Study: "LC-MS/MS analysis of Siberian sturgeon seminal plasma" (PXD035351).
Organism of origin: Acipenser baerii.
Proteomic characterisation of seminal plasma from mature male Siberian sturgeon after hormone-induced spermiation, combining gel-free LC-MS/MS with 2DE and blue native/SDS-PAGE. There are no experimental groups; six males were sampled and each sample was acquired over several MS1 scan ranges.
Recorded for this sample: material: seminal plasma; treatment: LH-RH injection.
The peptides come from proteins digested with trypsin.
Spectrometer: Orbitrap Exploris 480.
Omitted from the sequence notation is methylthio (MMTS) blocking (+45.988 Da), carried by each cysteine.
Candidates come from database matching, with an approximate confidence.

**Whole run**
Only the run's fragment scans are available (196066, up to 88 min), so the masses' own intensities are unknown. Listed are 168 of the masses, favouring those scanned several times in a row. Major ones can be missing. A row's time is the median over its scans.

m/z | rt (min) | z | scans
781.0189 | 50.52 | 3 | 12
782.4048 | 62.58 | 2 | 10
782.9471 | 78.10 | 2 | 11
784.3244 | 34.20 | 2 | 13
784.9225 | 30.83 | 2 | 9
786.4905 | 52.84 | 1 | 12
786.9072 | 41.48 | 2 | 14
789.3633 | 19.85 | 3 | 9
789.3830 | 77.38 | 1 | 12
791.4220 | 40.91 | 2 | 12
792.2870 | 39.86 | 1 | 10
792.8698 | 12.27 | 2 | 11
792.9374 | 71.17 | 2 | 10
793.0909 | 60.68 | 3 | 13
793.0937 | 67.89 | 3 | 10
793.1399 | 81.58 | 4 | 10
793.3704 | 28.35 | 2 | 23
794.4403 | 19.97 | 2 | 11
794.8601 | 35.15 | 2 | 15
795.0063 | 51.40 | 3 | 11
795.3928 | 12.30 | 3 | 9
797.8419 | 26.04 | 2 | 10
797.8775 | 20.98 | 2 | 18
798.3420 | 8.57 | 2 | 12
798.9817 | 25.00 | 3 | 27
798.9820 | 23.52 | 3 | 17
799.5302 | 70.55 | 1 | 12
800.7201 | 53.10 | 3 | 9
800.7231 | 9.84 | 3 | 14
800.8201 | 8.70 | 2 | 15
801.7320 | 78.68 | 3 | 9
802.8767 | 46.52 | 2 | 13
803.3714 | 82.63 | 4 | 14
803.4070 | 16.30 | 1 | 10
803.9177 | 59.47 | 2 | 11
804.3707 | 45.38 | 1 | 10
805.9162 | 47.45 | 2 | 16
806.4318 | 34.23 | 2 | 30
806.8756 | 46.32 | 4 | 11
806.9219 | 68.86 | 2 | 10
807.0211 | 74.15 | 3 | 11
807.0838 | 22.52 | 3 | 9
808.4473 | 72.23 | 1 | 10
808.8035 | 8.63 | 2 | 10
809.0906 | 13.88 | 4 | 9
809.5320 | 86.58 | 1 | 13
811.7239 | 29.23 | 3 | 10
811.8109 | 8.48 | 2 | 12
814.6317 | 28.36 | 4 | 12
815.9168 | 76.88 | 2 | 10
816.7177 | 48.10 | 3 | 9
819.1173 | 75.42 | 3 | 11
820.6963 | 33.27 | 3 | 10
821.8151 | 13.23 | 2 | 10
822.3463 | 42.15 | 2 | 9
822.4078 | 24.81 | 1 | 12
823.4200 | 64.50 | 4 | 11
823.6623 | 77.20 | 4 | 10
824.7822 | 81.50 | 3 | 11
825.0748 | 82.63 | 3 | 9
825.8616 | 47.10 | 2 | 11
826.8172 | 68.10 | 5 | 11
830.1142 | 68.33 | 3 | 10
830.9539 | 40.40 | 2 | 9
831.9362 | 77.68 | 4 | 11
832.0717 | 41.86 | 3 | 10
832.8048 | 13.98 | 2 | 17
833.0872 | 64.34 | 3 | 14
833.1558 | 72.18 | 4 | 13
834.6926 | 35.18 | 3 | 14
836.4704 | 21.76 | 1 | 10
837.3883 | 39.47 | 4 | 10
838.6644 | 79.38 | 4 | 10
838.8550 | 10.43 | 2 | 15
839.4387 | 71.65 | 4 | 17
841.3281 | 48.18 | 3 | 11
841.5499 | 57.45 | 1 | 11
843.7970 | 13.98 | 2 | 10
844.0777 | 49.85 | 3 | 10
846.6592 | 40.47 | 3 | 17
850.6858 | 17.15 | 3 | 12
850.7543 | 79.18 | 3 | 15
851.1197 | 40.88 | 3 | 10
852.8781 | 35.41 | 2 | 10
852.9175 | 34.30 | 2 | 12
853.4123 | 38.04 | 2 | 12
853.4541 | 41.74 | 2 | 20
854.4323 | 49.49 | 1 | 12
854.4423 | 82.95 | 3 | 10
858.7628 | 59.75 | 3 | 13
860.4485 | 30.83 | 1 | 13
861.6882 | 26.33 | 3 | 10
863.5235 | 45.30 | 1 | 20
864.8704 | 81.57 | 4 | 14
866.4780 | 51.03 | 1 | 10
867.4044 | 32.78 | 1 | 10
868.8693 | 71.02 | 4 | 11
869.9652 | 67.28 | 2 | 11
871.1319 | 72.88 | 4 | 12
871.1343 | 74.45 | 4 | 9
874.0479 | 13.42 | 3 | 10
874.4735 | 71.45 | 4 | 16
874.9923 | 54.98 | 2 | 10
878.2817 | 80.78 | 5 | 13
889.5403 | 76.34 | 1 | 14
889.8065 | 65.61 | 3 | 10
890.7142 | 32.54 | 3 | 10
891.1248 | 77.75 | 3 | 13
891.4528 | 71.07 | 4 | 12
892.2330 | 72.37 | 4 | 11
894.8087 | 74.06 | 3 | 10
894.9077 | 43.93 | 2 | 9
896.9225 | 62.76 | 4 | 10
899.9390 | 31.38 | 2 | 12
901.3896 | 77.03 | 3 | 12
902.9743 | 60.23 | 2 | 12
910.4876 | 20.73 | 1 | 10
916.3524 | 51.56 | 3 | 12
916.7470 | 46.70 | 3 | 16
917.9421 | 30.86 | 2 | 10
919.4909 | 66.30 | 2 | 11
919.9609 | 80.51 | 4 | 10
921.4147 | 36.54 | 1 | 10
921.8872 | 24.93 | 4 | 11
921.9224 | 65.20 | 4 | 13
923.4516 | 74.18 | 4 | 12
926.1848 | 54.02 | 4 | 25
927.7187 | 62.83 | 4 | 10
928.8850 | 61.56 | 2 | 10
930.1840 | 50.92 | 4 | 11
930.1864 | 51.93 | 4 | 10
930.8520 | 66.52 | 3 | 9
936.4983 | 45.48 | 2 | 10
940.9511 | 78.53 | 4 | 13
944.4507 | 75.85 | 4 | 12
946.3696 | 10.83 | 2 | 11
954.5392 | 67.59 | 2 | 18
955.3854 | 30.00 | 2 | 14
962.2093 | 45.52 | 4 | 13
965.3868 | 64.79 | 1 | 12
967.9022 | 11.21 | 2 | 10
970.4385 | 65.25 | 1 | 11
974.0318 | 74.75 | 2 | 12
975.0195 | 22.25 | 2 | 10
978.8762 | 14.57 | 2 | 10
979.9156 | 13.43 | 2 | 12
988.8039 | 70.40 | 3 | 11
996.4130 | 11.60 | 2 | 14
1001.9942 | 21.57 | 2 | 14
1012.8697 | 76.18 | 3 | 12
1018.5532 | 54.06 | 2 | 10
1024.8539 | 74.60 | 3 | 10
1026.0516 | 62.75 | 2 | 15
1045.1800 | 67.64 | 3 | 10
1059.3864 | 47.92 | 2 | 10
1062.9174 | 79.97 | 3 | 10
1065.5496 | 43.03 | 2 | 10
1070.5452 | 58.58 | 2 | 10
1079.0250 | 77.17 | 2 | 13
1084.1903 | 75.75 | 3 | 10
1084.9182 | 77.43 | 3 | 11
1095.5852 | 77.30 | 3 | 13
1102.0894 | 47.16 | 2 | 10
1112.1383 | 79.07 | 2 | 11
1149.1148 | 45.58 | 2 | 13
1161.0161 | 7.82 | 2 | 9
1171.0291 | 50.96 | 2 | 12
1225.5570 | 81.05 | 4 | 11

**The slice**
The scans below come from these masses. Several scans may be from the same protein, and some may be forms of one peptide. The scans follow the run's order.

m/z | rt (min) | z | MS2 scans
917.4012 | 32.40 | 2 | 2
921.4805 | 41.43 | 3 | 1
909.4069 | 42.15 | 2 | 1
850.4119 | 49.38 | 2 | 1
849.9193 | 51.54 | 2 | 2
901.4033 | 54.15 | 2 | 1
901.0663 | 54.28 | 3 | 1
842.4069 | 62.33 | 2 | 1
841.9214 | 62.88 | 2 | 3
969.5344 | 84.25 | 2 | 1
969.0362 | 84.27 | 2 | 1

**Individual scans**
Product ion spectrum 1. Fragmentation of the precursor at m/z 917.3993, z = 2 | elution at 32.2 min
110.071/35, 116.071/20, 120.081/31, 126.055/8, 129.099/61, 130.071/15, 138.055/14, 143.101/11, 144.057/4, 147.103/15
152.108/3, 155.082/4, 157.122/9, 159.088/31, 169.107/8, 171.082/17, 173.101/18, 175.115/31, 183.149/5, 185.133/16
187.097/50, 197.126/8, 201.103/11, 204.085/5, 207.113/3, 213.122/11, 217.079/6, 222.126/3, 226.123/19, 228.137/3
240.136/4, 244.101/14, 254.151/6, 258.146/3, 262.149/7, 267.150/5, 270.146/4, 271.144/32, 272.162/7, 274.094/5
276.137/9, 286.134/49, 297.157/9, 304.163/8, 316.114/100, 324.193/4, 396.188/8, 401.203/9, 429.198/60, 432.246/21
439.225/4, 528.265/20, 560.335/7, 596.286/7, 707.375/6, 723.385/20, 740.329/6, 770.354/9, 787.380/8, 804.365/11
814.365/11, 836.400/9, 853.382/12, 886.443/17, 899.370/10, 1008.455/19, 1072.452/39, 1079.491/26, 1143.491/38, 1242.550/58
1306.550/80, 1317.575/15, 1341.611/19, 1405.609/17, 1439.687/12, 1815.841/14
Likeliest peptide: DAELVYASCEM(ox)KPSTK, 0.90
Annotated peaks: 316.114 -> b3, 1306.550 -> y11, 429.198 -> b4, 1242.550 -> y11-CH4SO, 1072.452 -> y9, 1143.491 -> y10, 1079.491 -> y10-CH4SO, 432.246 -> y4, 528.265 -> b5, 1008.455 -> y9-CH4SO, 1341.611 -> y12-CH4SO, 1405.609 -> y12, 401.203 -> a4, 560.335 -> y5, 707.375 -> y6

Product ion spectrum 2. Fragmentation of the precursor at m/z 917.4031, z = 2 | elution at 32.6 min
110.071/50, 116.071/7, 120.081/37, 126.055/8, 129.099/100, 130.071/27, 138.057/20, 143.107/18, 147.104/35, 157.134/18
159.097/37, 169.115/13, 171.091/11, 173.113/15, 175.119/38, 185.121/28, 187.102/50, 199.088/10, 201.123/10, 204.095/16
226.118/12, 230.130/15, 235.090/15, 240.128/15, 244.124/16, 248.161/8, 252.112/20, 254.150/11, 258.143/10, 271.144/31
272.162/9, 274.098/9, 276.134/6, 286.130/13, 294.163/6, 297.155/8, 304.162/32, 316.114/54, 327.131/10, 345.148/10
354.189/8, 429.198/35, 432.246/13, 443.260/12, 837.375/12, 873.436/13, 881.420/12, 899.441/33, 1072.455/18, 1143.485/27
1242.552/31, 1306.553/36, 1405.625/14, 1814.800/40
The same precursor as scan 1 and at about the same time. The peaks in common include scan 1's b3, b4, y4, y9, y10, y11 and y12.
Likeliest peptide: DAELVYASCEM(ox)KPSTK, 0.90
Annotated peaks: 316.114 -> b3, 1306.553 -> y11, 429.198 -> b4, 1242.552 -> y11-CH4SO, 1143.485 -> y10, 1072.455 -> y9, 1405.625 -> y12, 432.246 -> y4, 248.161 -> y2

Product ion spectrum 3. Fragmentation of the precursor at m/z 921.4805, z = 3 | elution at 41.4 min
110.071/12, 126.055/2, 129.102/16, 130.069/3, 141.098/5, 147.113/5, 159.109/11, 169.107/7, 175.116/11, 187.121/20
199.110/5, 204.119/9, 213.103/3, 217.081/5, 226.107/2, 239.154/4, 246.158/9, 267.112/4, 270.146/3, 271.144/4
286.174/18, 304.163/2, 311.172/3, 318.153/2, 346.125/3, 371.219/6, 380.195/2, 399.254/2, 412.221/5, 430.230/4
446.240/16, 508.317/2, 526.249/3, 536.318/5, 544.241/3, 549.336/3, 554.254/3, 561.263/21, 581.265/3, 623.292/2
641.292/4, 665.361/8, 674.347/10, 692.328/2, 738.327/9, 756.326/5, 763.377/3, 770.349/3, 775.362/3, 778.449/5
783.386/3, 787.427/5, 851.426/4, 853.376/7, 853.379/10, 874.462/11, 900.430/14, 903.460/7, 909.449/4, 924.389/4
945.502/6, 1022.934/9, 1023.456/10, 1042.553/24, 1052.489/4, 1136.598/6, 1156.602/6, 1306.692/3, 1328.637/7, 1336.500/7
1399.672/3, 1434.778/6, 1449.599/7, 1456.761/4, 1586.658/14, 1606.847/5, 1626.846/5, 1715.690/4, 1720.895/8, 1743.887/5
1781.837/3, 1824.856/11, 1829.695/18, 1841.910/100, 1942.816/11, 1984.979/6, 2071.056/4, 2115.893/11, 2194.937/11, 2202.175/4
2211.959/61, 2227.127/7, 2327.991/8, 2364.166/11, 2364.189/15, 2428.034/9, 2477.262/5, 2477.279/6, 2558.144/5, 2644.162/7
Likeliest peptide: SVVIHELKDDLGKGDNPASLLN(deam)GNAGK, 0.98
Annotated peaks: 1042.553 -> y11, 561.263 -> y6, 286.174 -> b3, 129.102 -> y1-H2O, 446.240 -> y5, 2364.189 -> y23, 110.071 -> immonium H, 874.462 -> y9, 674.347 -> y7, 665.361 -> b6, 1720.895 -> b16, 1328.637 -> y14, 2227.127 -> y22, 1136.598 -> b10, 1434.778 -> b13, 945.502 -> y10, 1984.979 -> y20, 1156.602 -> y12, 2477.262 -> y24, 1606.847 -> b15, 147.113 -> y1, 787.427 -> y8, 1626.846 -> y17, 536.318 -> b5, 778.449 -> b7, 2071.056 -> b20-H2O, 1456.761 -> y15, 2202.175 -> b21, 1306.692 -> b12, 544.241 -> y6-NH3, 399.254 -> b4, 380.195 -> internal IHE

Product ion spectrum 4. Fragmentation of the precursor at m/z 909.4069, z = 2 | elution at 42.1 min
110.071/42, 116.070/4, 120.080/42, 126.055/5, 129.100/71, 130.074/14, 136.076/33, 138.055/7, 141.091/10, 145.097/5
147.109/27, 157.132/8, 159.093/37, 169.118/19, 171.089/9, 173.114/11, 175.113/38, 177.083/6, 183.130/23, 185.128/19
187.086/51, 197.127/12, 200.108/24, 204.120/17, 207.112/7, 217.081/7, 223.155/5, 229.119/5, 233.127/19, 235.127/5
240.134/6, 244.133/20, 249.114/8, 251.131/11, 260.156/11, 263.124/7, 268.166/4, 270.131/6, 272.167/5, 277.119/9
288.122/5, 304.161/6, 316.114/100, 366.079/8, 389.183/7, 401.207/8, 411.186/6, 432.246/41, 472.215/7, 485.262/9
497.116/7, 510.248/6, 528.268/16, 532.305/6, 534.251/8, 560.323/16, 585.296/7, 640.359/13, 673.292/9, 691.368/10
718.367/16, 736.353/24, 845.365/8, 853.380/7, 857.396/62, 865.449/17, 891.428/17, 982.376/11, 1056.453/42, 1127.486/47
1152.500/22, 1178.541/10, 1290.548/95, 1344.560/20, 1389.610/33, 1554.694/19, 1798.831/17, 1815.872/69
Against scan 1, the neutral mass is about 15.98 Da lighter. Recurring here: scan 1's b3, b5 and y4. Moved by the same mass: scan 1's y9 to 1056.453, y10 to 1127.486, y11 to 1290.548, y12 to 1389.610.
Likeliest peptide: DAELVYASCEMKPSTK, 0.90
Annotated peaks: 316.114 -> b3, 1290.548 -> y11, 1127.486 -> y10, 1056.453 -> y9, 432.246 -> y4, 1389.610 -> y12, 136.076 -> immonium Y, 528.268 -> b5, 691.368 -> y6, 366.079 -> internal SCE, 389.183 -> internal EMK, 497.116 -> internal SCEM, 510.248 -> b5-H2O, 411.186 -> b4-H2O, 288.122 -> a3

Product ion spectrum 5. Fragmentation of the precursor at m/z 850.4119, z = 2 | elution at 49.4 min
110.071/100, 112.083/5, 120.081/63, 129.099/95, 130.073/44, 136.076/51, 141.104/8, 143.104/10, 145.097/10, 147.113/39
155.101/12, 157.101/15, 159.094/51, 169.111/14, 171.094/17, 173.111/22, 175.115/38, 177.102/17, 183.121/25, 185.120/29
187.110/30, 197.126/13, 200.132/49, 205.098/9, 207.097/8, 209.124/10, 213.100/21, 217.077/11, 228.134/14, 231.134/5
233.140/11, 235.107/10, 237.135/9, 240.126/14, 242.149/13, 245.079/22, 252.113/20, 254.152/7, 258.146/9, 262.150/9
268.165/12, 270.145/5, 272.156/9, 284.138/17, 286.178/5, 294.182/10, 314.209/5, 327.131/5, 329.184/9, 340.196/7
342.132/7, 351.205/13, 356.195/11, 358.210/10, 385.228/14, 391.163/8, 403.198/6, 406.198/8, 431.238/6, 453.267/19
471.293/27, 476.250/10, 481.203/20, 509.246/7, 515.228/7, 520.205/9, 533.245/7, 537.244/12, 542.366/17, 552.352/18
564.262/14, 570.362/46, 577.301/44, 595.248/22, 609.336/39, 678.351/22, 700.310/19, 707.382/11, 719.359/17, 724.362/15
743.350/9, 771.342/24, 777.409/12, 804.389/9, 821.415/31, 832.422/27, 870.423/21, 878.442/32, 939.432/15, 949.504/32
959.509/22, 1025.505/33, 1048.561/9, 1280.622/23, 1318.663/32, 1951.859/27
Likeliest peptide: NIQATM(ox)FGPN(deam)SFLSR, 0.90
Annotated peaks: 120.081 -> immonium F, 609.336 -> y5, 1025.505 -> y9, 878.442 -> y8, 821.415 -> y7, 1280.622 -> y12-CH4SO, 724.362 -> y6, 228.134 -> b2, 356.195 -> b3, 358.210 -> y3-NH3, 262.150 -> y2, 804.389 -> y7-NH3

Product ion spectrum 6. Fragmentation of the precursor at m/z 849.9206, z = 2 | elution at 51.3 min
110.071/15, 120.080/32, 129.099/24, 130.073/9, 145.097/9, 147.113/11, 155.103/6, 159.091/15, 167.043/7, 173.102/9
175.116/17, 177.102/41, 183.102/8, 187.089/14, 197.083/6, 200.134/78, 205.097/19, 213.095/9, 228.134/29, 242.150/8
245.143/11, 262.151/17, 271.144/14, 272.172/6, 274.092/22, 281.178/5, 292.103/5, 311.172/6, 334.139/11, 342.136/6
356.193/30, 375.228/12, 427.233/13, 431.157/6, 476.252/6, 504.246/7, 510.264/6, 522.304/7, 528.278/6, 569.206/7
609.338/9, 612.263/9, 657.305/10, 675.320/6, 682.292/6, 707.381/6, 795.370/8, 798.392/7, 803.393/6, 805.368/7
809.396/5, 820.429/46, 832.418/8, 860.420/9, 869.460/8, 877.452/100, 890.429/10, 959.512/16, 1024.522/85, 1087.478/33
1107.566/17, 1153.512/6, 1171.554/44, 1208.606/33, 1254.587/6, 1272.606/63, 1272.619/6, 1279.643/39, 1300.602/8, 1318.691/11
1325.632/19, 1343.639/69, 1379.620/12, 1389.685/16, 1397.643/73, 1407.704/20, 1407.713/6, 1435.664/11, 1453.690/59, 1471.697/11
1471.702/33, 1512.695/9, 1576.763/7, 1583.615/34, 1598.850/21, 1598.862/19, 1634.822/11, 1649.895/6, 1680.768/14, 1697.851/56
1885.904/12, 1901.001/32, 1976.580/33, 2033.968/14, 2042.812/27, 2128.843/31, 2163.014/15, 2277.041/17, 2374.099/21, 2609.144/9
Against scan 5, the neutral mass is about 0.98 Da lighter. Shared peaks include that scan's b2, b3, y2 and y5. Shifted by that mass: that scan's y7 to 820.429, y8 to 877.452, y9 to 1024.522.
Likeliest peptide: NIQATM(ox)FGPNSFLSR, 0.99
Annotated peaks: 877.452 -> y8, 1024.522 -> y9, 1343.639 -> y12, 1272.606 -> y11, 1453.690 -> y13-H2O, 820.429 -> y7, 1171.554 -> y10, 1279.643 -> y12-CH4SO, 1208.606 -> y11-CH4SO, 1471.702 -> y13, 120.080 -> immonium F, 356.193 -> b3, 228.134 -> b2, 1407.704 -> y13-CH4SO, 1325.632 -> y12-H2O, 262.151 -> y2, 175.116 -> y1, 1107.566 -> y10-CH4SO, 427.233 -> b4, 657.305 -> b6-H2O, 609.338 -> y5, 860.420 -> y8-NH3, 522.304 -> y4, 504.246 -> y9-NH3++, 1254.587 -> y11-H2O, 528.278 -> b5, 510.264 -> b5-H2O, 675.320 -> b6

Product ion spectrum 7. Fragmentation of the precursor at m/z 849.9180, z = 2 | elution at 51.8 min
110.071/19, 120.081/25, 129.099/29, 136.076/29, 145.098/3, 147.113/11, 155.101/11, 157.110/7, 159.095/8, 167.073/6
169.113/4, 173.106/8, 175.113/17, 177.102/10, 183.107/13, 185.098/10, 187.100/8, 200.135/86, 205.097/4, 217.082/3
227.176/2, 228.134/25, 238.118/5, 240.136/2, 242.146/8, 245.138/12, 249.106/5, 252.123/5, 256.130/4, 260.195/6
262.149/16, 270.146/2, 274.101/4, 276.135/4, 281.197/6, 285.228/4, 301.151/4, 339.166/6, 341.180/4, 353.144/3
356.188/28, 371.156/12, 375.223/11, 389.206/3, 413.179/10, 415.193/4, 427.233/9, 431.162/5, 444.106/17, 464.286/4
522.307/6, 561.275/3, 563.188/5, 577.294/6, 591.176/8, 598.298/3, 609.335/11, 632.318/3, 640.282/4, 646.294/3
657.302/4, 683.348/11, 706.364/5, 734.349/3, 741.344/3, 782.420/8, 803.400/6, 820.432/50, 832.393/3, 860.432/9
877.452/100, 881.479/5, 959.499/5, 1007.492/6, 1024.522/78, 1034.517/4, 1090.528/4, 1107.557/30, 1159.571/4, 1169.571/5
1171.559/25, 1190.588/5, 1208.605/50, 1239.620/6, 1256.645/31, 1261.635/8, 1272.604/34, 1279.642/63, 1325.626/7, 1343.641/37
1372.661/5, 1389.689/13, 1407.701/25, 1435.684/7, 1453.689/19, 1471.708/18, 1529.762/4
The same precursor as scan 6 and at about the same time. Shared peaks include scan 6's y5, y7, y8, y9, y10, y11, y12 and y13.
Likeliest peptide: NIQATM(ox)FGPNSFLSR, 0.99
Annotated peaks: 877.452 -> y8, 1024.522 -> y9, 1279.642 -> y12-CH4SO, 1208.605 -> y11-CH4SO, 820.432 -> y7, 1343.641 -> y12, 1272.604 -> y11, 1107.557 -> y10-CH4SO, 356.188 -> b3, 120.081 -> immonium F, 1171.559 -> y10, 228.134 -> b2, 1407.701 -> y13-CH4SO, 1453.689 -> y13-H2O, 1471.708 -> y13, 262.149 -> y2, 609.335 -> y5, 177.102 -> internal FG-CO, 427.233 -> b4, 860.432 -> y8-NH3, 157.110 -> y1-H2O, 1325.626 -> y12-H2O, 803.400 -> y7-NH3, 339.166 -> b3-NH3, 1007.492 -> y9-NH3, 522.307 -> y4, 657.302 -> b6-H2O, 301.151 -> internal QAT, 205.097 -> internal FG

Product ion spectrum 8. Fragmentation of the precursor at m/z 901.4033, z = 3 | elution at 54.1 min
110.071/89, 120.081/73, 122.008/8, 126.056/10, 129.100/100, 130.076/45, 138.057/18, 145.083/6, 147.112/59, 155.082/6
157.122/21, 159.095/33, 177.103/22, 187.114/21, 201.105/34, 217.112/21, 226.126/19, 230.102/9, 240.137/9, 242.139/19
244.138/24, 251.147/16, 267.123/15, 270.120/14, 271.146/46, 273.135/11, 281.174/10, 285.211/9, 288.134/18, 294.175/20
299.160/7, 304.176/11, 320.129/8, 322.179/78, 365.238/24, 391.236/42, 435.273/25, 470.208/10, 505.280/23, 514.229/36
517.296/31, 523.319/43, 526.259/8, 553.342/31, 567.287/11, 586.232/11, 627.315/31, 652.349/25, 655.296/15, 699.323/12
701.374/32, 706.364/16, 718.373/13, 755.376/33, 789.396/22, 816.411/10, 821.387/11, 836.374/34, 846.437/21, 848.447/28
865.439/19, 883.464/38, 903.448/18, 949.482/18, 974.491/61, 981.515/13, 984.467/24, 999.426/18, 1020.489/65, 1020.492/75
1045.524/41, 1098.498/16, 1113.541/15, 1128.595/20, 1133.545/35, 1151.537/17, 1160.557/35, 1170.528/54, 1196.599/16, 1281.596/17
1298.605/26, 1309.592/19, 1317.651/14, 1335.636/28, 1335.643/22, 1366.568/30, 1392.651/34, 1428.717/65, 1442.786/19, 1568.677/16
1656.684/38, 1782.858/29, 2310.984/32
Likeliest peptide: AIHIHEFGDLSDGCDAAGGHFNPFK via the M+1 peak, 0.99
Annotated peaks: 110.071 -> immonium H, 120.081 -> immonium F, 1020.489 -> b9, 974.491 -> y9, 147.112 -> y1, 391.236 -> y3, 1045.524 -> y10, 1656.684 -> b15, 1160.557 -> y11, 1392.651 -> b13, 701.374 -> b6, 2310.984 -> b22, 1366.568 -> y13, 1335.636 -> b12, 848.447 -> b7, 652.349 -> y5, 435.273 -> b4, 505.280 -> y4, 789.396 -> y6, 846.437 -> y7, 903.448 -> y8, 304.176 -> b3-H2O, 567.287 -> b10++

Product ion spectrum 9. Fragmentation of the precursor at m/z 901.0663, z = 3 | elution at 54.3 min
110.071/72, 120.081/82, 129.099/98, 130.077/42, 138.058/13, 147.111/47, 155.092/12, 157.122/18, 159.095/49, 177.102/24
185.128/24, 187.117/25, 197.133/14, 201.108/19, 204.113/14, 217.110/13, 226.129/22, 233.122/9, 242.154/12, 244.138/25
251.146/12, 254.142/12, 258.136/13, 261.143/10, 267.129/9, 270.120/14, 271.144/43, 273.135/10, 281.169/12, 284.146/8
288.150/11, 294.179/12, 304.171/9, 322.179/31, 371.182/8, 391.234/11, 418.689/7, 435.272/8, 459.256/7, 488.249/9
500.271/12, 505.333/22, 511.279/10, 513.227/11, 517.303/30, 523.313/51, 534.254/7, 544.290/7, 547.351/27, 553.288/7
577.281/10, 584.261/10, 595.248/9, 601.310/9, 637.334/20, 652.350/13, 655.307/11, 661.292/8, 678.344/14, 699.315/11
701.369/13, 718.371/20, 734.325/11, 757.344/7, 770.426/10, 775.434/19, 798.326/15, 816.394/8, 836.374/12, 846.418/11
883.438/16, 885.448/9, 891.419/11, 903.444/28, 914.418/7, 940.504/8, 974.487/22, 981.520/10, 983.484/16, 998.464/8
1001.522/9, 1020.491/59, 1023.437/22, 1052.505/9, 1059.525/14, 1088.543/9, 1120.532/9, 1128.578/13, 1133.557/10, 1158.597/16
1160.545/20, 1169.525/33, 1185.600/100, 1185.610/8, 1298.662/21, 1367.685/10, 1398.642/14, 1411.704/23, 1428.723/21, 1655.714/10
Likeliest peptide: AIHIHEFGDLSDGCDAAGGHFNPFK, 0.99
Annotated peaks: 120.081 -> immonium F, 110.071 -> immonium H, 1020.491 -> b9, 147.111 -> y1, 903.444 -> y8, 185.128 -> b2, 974.487 -> y9, 1160.545 -> y11, 701.369 -> b6, 652.350 -> y5, 294.179 -> y2, 846.418 -> y7, 391.234 -> y3, 1133.557 -> b10, 488.249 -> y4-NH3, 435.272 -> b4

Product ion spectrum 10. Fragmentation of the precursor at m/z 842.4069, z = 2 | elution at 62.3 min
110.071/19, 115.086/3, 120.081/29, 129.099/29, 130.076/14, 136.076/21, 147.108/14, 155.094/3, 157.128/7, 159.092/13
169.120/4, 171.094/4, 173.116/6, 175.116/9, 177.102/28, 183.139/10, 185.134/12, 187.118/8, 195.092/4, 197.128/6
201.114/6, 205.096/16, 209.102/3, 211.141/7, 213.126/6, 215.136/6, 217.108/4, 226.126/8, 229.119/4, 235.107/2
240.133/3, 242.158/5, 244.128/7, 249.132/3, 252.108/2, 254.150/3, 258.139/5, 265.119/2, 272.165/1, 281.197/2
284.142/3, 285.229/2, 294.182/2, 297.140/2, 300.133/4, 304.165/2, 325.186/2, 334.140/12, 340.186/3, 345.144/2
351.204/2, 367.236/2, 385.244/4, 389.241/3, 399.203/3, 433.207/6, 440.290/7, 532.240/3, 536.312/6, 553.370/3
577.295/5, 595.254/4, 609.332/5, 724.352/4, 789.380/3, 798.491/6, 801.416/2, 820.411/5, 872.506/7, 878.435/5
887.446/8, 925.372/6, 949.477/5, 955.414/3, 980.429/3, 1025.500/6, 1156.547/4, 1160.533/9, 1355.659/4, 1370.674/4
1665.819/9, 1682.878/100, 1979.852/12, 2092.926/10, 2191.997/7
Likeliest peptide: NIQATMFGPN(deam)SFLSR, 0.50
Annotated peaks: 120.081 -> immonium F, 175.116 -> y1, 1025.500 -> y9, 878.435 -> y8, 609.332 -> y5, 724.352 -> y6, 1156.547 -> y10

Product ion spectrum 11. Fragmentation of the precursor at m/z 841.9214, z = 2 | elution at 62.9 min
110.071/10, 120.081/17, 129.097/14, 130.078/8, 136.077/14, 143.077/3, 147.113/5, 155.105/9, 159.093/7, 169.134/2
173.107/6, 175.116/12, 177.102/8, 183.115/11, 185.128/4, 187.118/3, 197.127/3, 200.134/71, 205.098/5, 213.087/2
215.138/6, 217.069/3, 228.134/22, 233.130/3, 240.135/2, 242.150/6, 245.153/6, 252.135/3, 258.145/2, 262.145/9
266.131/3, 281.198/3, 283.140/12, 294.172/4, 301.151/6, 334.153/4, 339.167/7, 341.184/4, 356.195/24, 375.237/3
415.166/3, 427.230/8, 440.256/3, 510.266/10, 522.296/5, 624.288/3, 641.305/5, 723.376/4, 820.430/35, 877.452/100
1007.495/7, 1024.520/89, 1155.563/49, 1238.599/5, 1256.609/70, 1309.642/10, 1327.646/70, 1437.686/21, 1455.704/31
Relative to scan 7, the neutral mass is about 15.99 Da lighter. The peaks in common include scan 7's b2, b3, b4, y7, y8 and y9. Shifted by that mass: scan 7's y10 to 1155.563, y11 to 1256.609, y12 to 1327.646, y13 to 1455.704.
Likeliest peptide: NIQATMFGPNSFLSR, 0.99
Annotated peaks: 877.452 -> y8, 1024.520 -> y9, 1256.609 -> y11, 1327.646 -> y12, 1155.563 -> y10, 820.430 -> y7, 1455.704 -> y13, 356.195 -> b3, 228.134 -> b2, 1437.686 -> y13-H2O, 120.081 -> immonium F, 175.116 -> y1, 283.140 -> internal QAT-H2O, 1309.642 -> y12-H2O, 510.266 -> b5-H2O, 177.102 -> internal FG-CO, 427.230 -> b4, 339.167 -> b3-NH3, 1007.495 -> y9-NH3, 301.151 -> internal QAT, 242.150 -> internal IQ, 1238.599 -> y11-H2O, 205.098 -> internal FG, 641.305 -> b6-H2O, 723.376 -> y6, 375.237 -> y3

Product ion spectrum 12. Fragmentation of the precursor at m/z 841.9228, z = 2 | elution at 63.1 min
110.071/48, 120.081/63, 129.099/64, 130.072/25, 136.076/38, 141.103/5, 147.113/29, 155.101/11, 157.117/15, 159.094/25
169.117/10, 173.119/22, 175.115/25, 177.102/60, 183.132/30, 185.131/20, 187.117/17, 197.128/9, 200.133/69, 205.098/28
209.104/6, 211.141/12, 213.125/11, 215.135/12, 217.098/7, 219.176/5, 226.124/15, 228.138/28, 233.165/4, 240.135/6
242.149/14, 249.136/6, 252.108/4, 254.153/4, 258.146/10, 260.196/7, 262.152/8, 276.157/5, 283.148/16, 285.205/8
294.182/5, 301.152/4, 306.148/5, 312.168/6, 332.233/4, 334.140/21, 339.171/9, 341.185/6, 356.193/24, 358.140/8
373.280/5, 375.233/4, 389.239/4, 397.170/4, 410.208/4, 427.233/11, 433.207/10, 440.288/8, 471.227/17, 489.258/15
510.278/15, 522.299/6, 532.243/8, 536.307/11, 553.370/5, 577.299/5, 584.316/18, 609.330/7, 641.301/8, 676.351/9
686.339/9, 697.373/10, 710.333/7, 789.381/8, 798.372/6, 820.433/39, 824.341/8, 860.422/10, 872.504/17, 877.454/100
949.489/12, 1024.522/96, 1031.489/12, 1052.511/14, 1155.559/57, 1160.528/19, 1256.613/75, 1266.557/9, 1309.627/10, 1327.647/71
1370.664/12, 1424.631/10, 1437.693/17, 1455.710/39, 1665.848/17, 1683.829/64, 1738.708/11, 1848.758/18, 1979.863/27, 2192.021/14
The same precursor as scan 11 and at about the same time. Shared peaks include scan 11's y3, y7, y8, y9, y10, y11, y12 and y13.
Likeliest peptide: NIQATMFGPNSFLSR, 0.99
Annotated peaks: 877.454 -> y8, 1024.522 -> y9, 1256.613 -> y11, 1327.647 -> y12, 120.081 -> immonium F, 1155.559 -> y10, 1455.710 -> y13, 820.433 -> y7, 228.138 -> b2, 356.193 -> b3, 1437.693 -> y13-H2O, 427.233 -> b4, 1309.627 -> y12-H2O, 860.422 -> y8-NH3, 339.171 -> b3-NH3, 641.301 -> b6-H2O, 262.152 -> y2, 609.330 -> y5, 522.299 -> y4, 301.152 -> internal QAT, 410.208 -> b4-NH3, 375.233 -> y3

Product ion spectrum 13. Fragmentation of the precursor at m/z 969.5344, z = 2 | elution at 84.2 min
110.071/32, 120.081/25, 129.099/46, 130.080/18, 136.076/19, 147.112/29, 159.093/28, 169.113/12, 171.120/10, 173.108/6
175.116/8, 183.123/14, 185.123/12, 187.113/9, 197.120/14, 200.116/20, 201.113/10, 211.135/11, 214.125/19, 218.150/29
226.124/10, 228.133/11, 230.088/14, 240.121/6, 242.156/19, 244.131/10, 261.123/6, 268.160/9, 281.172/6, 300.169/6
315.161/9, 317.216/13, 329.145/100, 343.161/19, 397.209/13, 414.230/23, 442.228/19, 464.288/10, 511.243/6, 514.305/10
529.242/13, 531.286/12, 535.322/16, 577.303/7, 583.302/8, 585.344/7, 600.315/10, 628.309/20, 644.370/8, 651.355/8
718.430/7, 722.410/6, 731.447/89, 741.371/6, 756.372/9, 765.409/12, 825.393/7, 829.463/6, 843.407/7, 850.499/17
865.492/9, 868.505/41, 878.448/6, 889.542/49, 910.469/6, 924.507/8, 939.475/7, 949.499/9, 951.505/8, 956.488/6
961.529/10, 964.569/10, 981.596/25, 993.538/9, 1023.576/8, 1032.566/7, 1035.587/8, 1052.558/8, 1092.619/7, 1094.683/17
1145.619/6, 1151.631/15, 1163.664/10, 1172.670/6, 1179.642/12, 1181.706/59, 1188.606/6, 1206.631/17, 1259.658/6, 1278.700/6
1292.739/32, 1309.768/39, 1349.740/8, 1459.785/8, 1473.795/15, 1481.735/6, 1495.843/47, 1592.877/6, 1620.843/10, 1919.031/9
Likeliest peptide: VNDLWQSLLHPVAFVAK via the M+1 peak, 0.99
Annotated peaks: 329.145 -> b3, 731.447 -> y7, 1181.706 -> y11, 1495.843 -> y13, 868.505 -> y8, 1309.768 -> y12, 1292.739 -> y12-NH3, 110.071 -> immonium H, 218.150 -> y2, 147.112 -> y1, 159.093 -> immonium W, 981.596 -> y9, 120.081 -> immonium F, 628.309 -> b5, 442.228 -> b4, 343.161 -> internal NDL, 1094.683 -> y10, 1206.631 -> b10, 535.322 -> y5, 1473.795 -> b13, 317.216 -> y3, 529.242 -> internal NDLW, 464.288 -> y4, 600.315 -> a5, 1620.843 -> b14, 964.569 -> y9-NH3, 514.305 -> internal PVAFV, 756.372 -> b6, 1052.558 -> b9-NH3, 939.475 -> b8-NH3, 843.407 -> b7, 825.393 -> b7-H2O, 585.344 -> internal PVAFVA, 300.169 -> internal LW, 956.488 -> b8, 1188.606 -> b10-H2O

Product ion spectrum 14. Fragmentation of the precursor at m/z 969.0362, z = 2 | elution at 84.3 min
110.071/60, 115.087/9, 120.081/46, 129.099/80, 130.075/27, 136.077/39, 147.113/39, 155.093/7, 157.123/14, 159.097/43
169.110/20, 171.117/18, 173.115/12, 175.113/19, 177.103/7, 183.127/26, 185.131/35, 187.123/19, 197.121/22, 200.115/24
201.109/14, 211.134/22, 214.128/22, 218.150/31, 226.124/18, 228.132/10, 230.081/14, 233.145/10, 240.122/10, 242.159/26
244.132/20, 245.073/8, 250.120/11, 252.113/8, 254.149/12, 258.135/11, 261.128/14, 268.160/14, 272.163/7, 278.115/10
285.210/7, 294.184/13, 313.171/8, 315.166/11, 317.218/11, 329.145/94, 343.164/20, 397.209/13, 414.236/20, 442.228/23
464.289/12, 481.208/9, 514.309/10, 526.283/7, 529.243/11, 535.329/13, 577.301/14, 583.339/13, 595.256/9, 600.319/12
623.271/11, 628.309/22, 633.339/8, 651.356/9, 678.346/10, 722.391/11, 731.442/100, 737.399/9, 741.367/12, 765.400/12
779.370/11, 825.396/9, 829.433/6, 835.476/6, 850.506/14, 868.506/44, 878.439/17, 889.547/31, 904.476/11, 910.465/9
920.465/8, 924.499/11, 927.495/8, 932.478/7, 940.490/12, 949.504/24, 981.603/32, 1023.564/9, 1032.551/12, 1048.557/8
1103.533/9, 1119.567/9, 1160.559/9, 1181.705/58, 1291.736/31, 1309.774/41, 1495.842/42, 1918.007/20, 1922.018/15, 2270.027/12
Likeliest peptide: VNDLWQSLLHPVAFVAK, 0.99
Annotated peaks: 731.442 -> y7, 329.145 -> b3, 110.071 -> immonium H, 1181.705 -> y11, 120.081 -> immonium F, 868.506 -> y8, 1495.842 -> y13, 1309.774 -> y12, 147.113 -> y1, 1291.736 -> y12-H2O, 218.150 -> y2, 442.228 -> b4, 628.309 -> b5, 414.236 -> a4, 343.164 -> internal NDL, 535.329 -> y5, 600.319 -> a5, 464.289 -> y4, 317.218 -> y3, 529.243 -> internal NDLW, 737.399 -> b13++, 825.396 -> b7-H2O

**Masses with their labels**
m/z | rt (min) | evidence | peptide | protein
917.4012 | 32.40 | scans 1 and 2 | DAELVYASCEM(ox)KPSTK | Superoxide dismutase [Cu-Zn] (A0A444U721)
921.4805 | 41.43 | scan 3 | SVVIHELKDDLGKGDNPASLLN(deam)GNAGK | Superoxide dismutase [Cu-Zn] (A0A444U721)
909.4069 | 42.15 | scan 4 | DAELVYASCEMKPSTK | Superoxide dismutase [Cu-Zn] (A0A444U721)
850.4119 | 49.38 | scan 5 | NIQATM(ox)FGPN(deam)SFLSR | Superoxide dismutase [Cu-Zn] (A0A444U721)
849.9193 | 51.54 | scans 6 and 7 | NIQATM(ox)FGPNSFLSR | Superoxide dismutase [Cu-Zn] (A0A444U721)
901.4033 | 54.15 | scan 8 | AIHIHEFGDLSDGCDAAGGHFNPFK via the M+1 peak | Superoxide dismutase [Cu-Zn] (A0A444U721)
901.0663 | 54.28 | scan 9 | AIHIHEFGDLSDGCDAAGGHFNPFK | Superoxide dismutase [Cu-Zn] (A0A444U721)
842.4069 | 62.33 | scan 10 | NIQATMFGPN(deam)SFLSR (only a guess) | Superoxide dismutase [Cu-Zn] (A0A444U721), if the peptide is right
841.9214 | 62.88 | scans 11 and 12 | NIQATMFGPNSFLSR | Superoxide dismutase [Cu-Zn] (A0A444U721)
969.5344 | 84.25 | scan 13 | VNDLWQSLLHPVAFVAK via the M+1 peak | Superoxide dismutase [Cu-Zn] (A0A444U721)
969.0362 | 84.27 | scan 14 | VNDLWQSLLHPVAFVAK | Superoxide dismutase [Cu-Zn] (A0A444U721)

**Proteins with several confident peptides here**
- Scans 1, 2, 3, 4, 5, 6, 7, 8, 9, 11, 12, 13 and 14: 5 peptides of Superoxide dismutase [Cu-Zn] (EOD39_1855, A0A444U721, Acipenser ruthenus). These scans cover residues 40-72, 113-137 and 163-204 of its 243 residues. Scan 10 may belong here too.